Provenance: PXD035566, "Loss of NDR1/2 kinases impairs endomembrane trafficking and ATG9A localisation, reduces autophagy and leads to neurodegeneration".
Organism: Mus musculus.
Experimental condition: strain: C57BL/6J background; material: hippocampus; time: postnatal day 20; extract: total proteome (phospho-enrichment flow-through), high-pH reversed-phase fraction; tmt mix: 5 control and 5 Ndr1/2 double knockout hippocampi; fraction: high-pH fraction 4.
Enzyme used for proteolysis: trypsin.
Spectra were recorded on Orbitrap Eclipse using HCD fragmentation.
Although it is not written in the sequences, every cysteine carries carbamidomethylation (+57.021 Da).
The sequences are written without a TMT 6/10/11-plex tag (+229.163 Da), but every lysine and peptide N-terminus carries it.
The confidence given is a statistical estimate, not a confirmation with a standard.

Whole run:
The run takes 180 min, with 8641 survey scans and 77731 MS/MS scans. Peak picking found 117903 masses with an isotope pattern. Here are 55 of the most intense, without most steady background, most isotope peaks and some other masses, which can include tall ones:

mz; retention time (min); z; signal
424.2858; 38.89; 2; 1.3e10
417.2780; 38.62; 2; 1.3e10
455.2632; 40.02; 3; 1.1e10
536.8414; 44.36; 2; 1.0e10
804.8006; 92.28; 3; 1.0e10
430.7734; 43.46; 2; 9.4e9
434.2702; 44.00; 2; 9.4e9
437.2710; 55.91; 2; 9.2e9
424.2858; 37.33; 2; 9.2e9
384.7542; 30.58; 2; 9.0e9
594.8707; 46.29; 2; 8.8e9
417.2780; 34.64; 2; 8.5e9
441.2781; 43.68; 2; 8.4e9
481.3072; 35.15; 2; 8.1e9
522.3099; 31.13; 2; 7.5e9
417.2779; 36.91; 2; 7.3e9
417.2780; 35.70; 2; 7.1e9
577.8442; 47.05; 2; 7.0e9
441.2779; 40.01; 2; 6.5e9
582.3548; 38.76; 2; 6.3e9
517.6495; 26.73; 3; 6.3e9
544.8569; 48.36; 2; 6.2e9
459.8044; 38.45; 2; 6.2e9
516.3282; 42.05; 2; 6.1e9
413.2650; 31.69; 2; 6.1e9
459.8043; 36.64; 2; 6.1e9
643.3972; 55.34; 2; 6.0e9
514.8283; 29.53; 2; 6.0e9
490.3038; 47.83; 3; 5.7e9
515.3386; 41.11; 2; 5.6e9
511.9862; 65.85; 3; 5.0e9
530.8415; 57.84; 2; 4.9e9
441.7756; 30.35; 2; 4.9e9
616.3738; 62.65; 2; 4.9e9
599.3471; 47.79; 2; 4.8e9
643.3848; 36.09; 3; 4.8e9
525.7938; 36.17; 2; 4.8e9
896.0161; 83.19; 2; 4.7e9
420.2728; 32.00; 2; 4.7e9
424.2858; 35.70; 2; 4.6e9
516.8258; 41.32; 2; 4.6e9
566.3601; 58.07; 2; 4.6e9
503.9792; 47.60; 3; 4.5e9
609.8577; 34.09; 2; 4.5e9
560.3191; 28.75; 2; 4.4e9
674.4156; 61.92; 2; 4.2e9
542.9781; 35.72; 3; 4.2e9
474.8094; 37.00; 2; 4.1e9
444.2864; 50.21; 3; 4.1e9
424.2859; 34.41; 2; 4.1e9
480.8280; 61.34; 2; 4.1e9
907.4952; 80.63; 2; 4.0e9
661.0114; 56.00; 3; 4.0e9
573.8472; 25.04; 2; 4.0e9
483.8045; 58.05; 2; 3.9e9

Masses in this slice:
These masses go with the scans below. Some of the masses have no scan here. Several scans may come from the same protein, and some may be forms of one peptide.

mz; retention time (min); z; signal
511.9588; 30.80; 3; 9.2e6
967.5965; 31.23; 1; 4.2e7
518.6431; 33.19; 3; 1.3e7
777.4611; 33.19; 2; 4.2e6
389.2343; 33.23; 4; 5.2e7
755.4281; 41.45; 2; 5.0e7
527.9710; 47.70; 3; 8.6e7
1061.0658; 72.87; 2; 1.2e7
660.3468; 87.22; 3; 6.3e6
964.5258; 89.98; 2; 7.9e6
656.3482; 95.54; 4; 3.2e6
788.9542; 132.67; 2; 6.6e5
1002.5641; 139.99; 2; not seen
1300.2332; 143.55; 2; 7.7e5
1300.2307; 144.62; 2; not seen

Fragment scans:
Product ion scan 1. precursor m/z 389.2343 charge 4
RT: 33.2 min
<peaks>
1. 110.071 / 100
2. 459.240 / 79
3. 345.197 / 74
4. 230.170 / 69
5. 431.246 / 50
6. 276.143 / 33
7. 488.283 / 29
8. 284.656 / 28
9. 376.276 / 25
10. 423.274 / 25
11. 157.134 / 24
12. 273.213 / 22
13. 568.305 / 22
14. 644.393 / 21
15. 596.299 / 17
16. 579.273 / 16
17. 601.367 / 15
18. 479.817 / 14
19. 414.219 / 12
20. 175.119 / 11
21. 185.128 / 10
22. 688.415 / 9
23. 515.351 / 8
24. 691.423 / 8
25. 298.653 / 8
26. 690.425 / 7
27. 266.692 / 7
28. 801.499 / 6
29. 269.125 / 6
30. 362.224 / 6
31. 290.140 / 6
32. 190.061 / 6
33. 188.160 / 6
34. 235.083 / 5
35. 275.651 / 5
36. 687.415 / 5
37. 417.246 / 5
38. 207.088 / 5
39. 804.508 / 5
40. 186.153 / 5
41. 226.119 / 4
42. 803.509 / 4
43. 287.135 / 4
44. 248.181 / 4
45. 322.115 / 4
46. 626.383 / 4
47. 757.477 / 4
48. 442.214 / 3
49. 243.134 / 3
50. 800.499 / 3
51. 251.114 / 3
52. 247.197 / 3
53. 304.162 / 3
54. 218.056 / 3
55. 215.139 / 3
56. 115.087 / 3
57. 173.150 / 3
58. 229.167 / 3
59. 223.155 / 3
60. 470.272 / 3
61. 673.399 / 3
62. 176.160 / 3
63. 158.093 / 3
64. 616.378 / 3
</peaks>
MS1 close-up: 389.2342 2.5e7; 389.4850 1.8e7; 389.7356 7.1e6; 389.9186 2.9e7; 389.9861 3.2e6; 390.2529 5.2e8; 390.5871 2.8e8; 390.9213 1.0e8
Peaks accounted for:
immonium H	110.071
int LA-CO	157.134
int LA	185.128
int IE-CO	215.139
intact tag	230.170
int IE	243.134
y2²⁺	266.692
b3-NH3²⁺	290.140
b3²⁺	298.653
b1	345.197
y1	376.276
y5²⁺	423.274
a2	431.246
b2-NH3	442.214
b2	459.240
int AIER	470.272
y6²⁺	479.817
y2-NH3	515.351
a3	568.305
b3-NH3	579.273
b3	596.299
y3-NH3	644.393
y4-NH3	757.477
Peptide candidates:
#1 DNHLAIERK (99%)

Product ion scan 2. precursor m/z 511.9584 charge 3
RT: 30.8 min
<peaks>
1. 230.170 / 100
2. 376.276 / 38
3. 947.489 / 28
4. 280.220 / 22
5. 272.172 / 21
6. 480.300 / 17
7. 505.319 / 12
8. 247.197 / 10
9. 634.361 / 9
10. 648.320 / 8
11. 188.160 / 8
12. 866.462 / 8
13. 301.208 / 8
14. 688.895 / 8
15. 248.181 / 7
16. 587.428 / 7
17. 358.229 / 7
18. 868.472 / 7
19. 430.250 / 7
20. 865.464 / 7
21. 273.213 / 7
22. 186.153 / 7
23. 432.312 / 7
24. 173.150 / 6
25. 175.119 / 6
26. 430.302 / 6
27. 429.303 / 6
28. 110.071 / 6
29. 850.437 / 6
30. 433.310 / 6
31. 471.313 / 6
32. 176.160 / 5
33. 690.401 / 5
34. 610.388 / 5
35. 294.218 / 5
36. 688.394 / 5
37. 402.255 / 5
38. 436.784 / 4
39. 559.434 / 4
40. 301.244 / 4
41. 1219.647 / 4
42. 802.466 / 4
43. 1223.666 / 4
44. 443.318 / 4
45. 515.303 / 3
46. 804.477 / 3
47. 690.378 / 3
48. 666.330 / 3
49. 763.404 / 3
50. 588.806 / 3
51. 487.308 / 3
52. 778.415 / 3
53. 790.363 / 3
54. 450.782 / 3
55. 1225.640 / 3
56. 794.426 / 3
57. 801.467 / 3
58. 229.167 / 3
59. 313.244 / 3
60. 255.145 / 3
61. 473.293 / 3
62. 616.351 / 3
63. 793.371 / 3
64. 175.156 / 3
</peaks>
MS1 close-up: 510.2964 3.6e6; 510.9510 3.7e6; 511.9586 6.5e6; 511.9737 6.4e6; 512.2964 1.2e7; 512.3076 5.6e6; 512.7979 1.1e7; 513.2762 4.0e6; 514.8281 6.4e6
Peaks accounted for:
intact tag	230.170
a1	273.213
b1	301.208
b2	358.229
y1	376.276
a3	443.318
b3	471.313
y2-H2O	487.308
y2	505.319
b4-NH3	610.388
y3-H2O	616.351
y3	634.361
y5	778.415
Peptide candidates:
#1 AGLREGSEEK (99%)

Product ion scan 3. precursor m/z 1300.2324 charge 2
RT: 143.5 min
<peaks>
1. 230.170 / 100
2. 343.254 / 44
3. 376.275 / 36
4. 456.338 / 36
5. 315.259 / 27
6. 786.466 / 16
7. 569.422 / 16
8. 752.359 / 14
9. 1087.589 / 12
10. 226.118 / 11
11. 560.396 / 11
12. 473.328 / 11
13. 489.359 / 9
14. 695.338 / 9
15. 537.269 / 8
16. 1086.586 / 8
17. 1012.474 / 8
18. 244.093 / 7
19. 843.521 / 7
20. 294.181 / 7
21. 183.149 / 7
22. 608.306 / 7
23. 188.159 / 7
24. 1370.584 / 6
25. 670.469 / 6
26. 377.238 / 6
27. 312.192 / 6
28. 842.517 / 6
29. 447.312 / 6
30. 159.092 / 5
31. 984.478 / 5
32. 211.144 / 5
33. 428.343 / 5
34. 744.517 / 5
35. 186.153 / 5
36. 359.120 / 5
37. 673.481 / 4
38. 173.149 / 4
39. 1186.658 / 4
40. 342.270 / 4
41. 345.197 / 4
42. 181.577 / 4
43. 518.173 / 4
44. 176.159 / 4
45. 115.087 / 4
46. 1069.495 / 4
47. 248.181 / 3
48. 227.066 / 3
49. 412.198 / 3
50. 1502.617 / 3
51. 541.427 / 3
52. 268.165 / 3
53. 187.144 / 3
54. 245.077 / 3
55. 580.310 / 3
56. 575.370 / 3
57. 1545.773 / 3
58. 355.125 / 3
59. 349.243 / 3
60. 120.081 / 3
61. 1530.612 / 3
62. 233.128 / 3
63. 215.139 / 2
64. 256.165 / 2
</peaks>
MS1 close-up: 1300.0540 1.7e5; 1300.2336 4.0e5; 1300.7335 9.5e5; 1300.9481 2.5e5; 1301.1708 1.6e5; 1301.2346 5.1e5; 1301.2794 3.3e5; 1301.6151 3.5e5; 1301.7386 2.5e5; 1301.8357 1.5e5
Peaks accounted for:
intact tag	230.170
int ALA	256.165
a1	315.259
b1	343.254
int DQD	359.120
y1	376.275
a2	428.343
b2	456.338
y2	489.359
a3	541.427
y3	560.396
b3	569.422
b4	670.469
y4	673.481
y5	744.517
b6	842.517
b8	1086.586
Peptide candidates:
#1 IIITGDEDVDQDQALALAIK (99%)

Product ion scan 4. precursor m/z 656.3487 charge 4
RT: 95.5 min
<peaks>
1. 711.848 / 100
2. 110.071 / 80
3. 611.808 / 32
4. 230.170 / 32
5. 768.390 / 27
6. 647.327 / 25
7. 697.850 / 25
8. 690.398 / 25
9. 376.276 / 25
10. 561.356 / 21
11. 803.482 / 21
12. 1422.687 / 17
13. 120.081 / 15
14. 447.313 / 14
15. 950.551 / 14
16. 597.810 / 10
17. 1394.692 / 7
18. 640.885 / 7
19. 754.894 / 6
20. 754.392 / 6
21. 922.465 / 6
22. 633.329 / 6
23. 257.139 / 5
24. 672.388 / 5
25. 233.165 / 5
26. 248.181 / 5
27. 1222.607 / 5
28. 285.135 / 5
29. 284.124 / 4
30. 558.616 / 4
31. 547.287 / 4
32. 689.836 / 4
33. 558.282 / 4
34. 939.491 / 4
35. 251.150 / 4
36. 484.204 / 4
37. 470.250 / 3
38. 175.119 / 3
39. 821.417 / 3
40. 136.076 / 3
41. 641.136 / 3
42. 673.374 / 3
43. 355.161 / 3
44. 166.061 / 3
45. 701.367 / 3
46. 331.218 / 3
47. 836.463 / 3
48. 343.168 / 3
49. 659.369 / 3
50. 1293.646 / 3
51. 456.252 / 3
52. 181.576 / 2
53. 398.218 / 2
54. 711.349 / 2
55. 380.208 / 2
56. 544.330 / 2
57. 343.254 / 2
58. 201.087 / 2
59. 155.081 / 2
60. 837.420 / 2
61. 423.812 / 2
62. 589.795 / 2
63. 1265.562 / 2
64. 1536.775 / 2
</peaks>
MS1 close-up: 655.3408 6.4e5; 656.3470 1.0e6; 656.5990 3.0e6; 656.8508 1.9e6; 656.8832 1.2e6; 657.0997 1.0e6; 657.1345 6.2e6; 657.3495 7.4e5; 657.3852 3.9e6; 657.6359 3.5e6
Peaks accounted for:
immonium H	110.071
immonium F	120.081
immonium Y	136.076
int PG	155.081
int EA	201.087
intact tag	230.170
int IH	251.150
int HF-CO	257.139
int PGE	284.124
int HF	285.135
b1	331.218
int PGEA	355.161
y1	376.276
int IHF	398.218
y2	447.313
b6²⁺	470.250
int PGEAE	484.204
y3-NH3	544.330
b8²⁺	547.287
b13³⁺	558.282
b13³⁺ 13C	558.616
y3	561.356
b9²⁺	611.808
b10²⁺	647.327
y4-H2O	672.388
y4-NH3	673.374
y4	690.398
b11²⁺	711.848
b12²⁺	768.390
y5	803.482
b5-NH3	821.417
b6-NH3	922.465
b6	939.491
y6	950.551
b9	1222.607
b10	1293.646
a11	1394.692
b11	1422.687
Peptide candidates:
#1 TYRGMTPGEAEIHFLENAK (99%)

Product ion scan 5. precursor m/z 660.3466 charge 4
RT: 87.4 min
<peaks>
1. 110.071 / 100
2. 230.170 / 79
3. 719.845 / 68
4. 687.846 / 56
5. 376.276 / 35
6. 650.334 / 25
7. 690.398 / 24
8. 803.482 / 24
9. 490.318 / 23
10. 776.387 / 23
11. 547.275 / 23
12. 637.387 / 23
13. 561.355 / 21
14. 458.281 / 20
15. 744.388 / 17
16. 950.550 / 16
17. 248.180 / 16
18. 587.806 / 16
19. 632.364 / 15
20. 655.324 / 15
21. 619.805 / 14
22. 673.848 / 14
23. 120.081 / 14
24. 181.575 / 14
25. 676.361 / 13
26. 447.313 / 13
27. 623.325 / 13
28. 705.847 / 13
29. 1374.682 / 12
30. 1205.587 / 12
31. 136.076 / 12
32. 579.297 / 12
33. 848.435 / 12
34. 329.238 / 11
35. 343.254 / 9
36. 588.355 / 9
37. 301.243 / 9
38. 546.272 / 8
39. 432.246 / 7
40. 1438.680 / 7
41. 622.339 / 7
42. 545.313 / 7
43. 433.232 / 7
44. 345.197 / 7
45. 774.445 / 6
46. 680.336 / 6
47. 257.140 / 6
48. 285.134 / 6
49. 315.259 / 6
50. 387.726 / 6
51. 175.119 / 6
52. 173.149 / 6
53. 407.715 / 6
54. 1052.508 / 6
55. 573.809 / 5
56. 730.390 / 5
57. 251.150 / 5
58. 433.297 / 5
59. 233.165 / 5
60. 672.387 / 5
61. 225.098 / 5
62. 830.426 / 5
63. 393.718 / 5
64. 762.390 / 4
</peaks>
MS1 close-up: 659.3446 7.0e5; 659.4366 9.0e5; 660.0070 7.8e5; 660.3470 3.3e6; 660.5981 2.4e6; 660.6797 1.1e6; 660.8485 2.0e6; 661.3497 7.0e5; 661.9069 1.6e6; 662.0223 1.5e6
Relative to scan 4, the neutral mass is about 15.99 Da heavier. The peaks in common include that scan's y1, y2, y3, y4, y5 and y6. Shifted by that mass, divided by the ion's charge: that scan's b9²⁺ to 619.805, b10²⁺ to 655.324, b11 to 1438.680, b11²⁺ to 719.845, b12²⁺ to 776.387.
Peaks accounted for:
immonium H	110.071
immonium F	120.081
immonium Y	136.076
intact tag	230.170
int IH	251.150
int HF-CO	257.140
int HF	285.134
b4-H2O²⁺	345.197
y1	376.276
y2	447.313
y3	561.355
b9²⁺	619.805
b15³⁺	650.334
b10²⁺	655.324
y4-H2O	672.387
y4	690.398
b11²⁺	719.845
b12²⁺	776.387
y5	803.482
y6	950.550
b11-CH4SO	1374.682
b11	1438.680
Peptide candidates:
#1 TYRGM(+15.99)TPGEAEIHFLENAK (99%)
Likely interfering peptide: DFSAPTLEDHFNK [z=3] - y2 490.318, b3 579.297, y3 637.387, y4 774.445, b6 848.435, b9 1205.587

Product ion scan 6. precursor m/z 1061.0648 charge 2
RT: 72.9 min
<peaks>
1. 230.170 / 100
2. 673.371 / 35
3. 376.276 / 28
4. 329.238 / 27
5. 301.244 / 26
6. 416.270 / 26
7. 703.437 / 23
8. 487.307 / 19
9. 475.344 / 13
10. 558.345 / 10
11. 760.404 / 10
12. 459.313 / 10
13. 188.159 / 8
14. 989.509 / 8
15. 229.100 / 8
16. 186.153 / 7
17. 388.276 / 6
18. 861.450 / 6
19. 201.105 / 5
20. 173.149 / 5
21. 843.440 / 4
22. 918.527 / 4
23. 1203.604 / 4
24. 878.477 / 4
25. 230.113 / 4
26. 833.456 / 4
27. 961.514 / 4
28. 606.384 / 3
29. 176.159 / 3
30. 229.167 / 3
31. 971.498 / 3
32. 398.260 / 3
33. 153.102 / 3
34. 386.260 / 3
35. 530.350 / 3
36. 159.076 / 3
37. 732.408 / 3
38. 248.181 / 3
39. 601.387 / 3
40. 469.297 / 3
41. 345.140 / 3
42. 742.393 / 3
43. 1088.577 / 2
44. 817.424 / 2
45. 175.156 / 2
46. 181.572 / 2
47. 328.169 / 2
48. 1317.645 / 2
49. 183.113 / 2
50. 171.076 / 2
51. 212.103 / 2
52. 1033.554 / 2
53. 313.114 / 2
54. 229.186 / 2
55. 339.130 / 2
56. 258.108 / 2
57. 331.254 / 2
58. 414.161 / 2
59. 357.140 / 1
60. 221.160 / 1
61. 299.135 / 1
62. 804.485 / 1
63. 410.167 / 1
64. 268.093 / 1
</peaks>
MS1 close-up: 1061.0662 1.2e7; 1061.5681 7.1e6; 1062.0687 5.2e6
Peaks accounted for:
int SA	159.076
int PM-CO	201.105
int TQ-H2O	212.103
int PM	229.100
int TQ	230.113
intact tag	230.170
int AAD	258.108
a1	301.244
int PMV	328.169
b1	329.238
int SAAD	345.140
y1	376.276
a2	388.276
b2-H2O	398.260
b2	416.270
a3	459.313
b3-H2O	469.297
y2	475.344
b3	487.307
a4	530.350
b4	558.345
y3	606.384
b5	673.371
y4	703.437
a6	732.408
b6-H2O	742.393
b6	760.404
y5	804.485
a7	833.456
b7-H2O	843.440
b7	861.450
y7	918.527
a8	961.514
b8-H2O	971.498
b8	989.509
y8	1033.554
b9	1088.577
b10	1203.604
b12	1317.645
Peptide candidates:
#1 VSAADSTQVDGGTPMVK (99%)

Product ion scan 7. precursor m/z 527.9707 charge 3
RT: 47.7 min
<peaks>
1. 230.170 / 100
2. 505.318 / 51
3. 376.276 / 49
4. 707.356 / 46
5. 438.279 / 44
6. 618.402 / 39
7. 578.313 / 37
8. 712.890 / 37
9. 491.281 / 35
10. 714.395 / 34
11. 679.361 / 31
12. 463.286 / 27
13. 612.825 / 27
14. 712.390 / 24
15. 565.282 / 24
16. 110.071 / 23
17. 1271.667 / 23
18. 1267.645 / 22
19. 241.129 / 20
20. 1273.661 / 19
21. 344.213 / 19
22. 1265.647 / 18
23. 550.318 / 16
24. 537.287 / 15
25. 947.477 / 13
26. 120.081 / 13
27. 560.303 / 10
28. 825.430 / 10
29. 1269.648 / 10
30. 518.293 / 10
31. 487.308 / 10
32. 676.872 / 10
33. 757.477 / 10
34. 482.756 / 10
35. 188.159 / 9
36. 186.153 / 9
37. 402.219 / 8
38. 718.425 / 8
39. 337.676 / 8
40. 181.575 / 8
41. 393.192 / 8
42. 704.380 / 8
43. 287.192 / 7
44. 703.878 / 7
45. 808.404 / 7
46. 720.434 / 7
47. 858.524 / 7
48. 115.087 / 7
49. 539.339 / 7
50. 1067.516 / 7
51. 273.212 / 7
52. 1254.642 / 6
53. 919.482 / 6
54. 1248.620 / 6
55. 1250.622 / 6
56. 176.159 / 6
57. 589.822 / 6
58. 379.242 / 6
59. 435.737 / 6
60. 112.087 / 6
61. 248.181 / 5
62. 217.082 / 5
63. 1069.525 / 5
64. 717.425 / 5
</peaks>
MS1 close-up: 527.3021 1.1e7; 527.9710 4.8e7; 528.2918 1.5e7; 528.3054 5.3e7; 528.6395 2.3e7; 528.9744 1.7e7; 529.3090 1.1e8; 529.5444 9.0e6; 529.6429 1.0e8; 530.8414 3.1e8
Peaks accounted for:
immonium R-NH3	112.087
immonium F	120.081
int SE	217.082
intact tag	230.170
b1	287.192
b2	344.213
y1	376.276
y4-NH3²⁺	379.242
y5²⁺	438.279
a3	463.286
b7²⁺	482.756
y2-H2O	487.308
b3	491.281
y2	505.318
a4	550.318
b4-H2O	560.303
b4	578.313
y3	618.402
a5	679.361
b5	707.356
y4-NH3	757.477
b6	808.404
y5-NH3	858.524
b7-NH3	947.477
Peptide candidates:
#1 GGFSETRIEK (99%)

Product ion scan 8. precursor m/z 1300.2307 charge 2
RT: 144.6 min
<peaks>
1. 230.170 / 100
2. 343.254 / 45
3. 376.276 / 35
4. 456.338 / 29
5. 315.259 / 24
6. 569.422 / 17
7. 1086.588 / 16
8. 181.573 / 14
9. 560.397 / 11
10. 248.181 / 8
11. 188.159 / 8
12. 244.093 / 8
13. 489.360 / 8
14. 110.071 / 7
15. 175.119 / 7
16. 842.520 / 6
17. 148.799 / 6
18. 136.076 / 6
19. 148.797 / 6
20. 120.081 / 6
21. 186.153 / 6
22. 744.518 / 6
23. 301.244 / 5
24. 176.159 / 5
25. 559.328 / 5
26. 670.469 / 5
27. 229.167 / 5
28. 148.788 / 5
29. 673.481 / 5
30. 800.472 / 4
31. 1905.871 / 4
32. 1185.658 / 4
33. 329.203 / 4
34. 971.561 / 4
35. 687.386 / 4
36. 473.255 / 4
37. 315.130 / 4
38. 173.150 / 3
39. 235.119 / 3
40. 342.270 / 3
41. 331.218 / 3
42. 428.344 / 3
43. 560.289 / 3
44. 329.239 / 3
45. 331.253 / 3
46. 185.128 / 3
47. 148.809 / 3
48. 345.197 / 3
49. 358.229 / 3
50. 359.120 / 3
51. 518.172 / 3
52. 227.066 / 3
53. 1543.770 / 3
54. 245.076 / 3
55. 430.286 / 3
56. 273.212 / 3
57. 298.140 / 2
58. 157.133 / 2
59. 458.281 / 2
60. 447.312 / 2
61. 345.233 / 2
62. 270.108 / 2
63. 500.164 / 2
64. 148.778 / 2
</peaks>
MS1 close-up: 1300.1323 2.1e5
Same precursor as scan 3. Recurring here: scan 3's b4, b6, b8, y1, y2, y3, y4 and y5.
Peaks accounted for:
int AL-CO	157.133
int AL	185.128
int DE-H2O	227.066
intact tag	230.170
int DQ	244.093
int DE	245.076
int DQA	315.130
a1	315.259
b1	343.254
int DQD	359.120
y1	376.276
a2	428.344
b2	456.338
y2	489.360
y3	560.397
b3	569.422
b4	670.469
y4	673.481
y5	744.518
b6	842.520
b7	971.561
b8	1086.588
b9	1185.658
b12	1543.770
Peptide candidates:
#1 IIITGDEDVDQDQALALAIK (99%)

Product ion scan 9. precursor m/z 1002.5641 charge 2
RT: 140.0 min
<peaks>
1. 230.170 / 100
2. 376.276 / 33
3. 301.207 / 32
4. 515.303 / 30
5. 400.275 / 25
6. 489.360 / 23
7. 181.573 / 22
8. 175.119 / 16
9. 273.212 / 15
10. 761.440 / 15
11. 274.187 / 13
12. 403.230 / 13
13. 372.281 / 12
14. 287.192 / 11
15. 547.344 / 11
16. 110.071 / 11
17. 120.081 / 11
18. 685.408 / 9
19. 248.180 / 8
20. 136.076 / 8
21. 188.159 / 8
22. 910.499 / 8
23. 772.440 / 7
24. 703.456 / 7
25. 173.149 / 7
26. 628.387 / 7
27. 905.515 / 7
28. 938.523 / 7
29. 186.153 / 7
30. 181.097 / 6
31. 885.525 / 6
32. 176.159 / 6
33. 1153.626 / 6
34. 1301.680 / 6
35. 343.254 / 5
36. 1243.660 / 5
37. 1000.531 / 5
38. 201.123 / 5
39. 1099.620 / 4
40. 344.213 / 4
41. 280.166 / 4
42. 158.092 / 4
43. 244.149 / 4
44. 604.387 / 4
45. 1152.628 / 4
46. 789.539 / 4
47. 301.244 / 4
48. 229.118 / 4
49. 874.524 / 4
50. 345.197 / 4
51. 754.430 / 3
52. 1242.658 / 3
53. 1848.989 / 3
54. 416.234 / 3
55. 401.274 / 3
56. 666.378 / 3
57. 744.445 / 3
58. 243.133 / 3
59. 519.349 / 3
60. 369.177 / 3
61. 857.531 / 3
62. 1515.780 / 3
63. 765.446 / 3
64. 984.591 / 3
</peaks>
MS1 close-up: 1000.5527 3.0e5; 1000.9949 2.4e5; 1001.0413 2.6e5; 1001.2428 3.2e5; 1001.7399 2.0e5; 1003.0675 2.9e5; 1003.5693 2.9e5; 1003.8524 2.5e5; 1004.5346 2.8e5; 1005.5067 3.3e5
Peaks accounted for:
intact tag	230.170
b1	287.192
a2	372.281
y1	376.276
b2	400.275
y2	489.360
b3	515.303
y3	604.387
b4	628.387
b5	685.408
y4	703.456
a6	744.445
b6-H2O	754.430
b6	772.440
a7	857.531
b7	885.525
y6	905.515
b8	984.591
b9	1099.620
b11	1301.680
b13	1515.780
Peptide candidates:
#1 GIDLGSLVDSDVDLK (99%)

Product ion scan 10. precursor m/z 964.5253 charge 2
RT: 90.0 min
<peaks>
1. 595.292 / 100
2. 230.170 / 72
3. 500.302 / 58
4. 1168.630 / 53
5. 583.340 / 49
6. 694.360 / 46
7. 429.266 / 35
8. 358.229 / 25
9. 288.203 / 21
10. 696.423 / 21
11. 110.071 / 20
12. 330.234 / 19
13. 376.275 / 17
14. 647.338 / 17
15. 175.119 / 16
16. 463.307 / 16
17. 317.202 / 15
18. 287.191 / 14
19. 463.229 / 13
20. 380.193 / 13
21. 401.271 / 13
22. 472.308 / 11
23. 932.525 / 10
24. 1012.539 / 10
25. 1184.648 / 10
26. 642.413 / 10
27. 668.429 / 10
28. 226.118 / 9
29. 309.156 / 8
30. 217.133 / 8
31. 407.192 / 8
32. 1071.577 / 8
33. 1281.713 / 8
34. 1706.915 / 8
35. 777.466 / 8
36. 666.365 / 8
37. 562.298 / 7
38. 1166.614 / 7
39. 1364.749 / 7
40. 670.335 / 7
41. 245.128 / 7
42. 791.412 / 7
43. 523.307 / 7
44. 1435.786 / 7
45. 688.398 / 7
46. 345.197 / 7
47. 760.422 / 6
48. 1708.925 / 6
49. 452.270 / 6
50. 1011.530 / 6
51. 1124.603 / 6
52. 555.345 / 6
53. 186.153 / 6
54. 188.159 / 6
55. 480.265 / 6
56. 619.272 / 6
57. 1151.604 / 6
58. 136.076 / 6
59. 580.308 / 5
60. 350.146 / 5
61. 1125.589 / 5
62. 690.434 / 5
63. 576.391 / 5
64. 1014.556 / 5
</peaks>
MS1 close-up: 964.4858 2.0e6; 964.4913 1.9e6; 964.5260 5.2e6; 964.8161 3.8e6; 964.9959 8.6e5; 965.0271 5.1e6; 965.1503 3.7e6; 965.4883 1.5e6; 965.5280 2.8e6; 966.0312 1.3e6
Peaks accounted for:
y1	175.119
intact tag	230.170
b1	287.191
y2	288.203
a2	330.234
b2	358.229
int PGPQ	380.193
a3	401.271
b3	429.266
a4	472.308
b4	500.302
int PGPQTV	580.308
b5-CH4SO	583.340
b5	647.338
y6	688.398
b6-CH4SO	696.423
b6	760.422
parent-CH4SO²⁺	932.525
y9	1014.556
y10	1071.577
y11-NH3	1151.604
y11	1168.630
y12	1281.713
y13-CH4SO	1364.749
y14-CH4SO	1435.786
Peptide candidates:
#1 GAAAM(+15.99)IPGPQTVATEIR (99%)
Likely interfering peptide: SYDVPPPPM(+15.99)EPDHPFYSNISK [z=3] - y1 376.275, y2 463.307, b2 480.265, y3 576.391, b3 595.292, y4 690.434, b4 694.360, y5 777.466, b5 791.412, y8 1184.648

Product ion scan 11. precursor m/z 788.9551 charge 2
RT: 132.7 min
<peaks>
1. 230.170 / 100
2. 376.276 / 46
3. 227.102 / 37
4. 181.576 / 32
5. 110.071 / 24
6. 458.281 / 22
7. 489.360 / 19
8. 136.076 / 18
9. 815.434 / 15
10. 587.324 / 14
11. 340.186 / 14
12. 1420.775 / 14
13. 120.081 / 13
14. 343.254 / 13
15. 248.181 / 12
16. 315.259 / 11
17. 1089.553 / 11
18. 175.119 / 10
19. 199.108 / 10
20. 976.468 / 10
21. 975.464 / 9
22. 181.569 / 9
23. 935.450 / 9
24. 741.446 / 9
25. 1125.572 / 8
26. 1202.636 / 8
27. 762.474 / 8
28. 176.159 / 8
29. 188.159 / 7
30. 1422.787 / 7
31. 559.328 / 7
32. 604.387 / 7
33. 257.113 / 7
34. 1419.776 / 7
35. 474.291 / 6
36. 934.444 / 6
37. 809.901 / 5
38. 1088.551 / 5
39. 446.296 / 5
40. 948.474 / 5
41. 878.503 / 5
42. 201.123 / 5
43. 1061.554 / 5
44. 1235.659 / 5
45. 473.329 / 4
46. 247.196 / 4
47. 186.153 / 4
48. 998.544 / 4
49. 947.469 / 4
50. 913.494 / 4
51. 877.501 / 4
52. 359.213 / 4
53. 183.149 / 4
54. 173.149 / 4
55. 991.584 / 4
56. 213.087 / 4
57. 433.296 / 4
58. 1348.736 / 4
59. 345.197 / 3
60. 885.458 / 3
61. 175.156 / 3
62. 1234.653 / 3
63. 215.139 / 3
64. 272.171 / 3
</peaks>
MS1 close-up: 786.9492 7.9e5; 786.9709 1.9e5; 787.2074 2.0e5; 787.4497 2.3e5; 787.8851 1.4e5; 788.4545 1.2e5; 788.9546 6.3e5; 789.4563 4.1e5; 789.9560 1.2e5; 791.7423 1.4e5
Peaks accounted for:
intact tag	230.170
a1	315.259
b1	343.254
y1	376.276
b2	458.281
y2	489.360
a3	559.328
b3	587.324
y4	762.474
b5	815.434
y5	877.501
a6	947.469
a6 13C	948.474
b6	975.464
b6 13C	976.468
b7	1088.551
y8	1234.653
y8 13C	1235.659
Peptide candidates:
#1 LDELDCLIK (99%)

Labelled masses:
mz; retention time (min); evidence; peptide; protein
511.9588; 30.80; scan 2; AGLREGSEEK; Epb41l1
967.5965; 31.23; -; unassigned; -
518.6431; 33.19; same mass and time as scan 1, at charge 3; DNHLAIERK; Epb41l1
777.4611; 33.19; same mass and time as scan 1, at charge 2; DNHLAIERK; Epb41l1
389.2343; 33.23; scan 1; DNHLAIERK; Epb41l1
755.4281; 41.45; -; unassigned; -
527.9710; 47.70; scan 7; GGFSETRIEK; Epb41l1
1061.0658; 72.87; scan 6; VSAADSTQVDGGTPMVK; Epb41l1
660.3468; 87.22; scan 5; TYRGM(+15.99)TPGEAEIHFLENAK; Epb41l1
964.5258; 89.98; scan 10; GAAAM(+15.99)IPGPQTVATEIR; Epb41l1
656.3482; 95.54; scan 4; TYRGMTPGEAEIHFLENAK; Epb41l1
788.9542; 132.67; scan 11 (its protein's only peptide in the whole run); LDELDCLIK; Pank2 (rests on one peptide)
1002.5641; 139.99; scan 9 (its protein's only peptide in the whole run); GIDLGSLVDSDVDLK; Srebf2 (rests on one peptide)
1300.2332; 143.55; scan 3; IIITGDEDVDQDQALALAIK; Epb41l1
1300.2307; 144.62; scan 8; IIITGDEDVDQDQALALAIK; Epb41l1

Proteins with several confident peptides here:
- Scans 1, 2, 3, 4, 5, 6, 7, 8 and 10: 7 peptides of Band 4.1-like protein 1 (Epb41l1, Q9Z2H5). These scans cover residues 260-278, 558-567, 596-604, 720-736, 763-779, 815-824 and 826-845 of its 879 residues.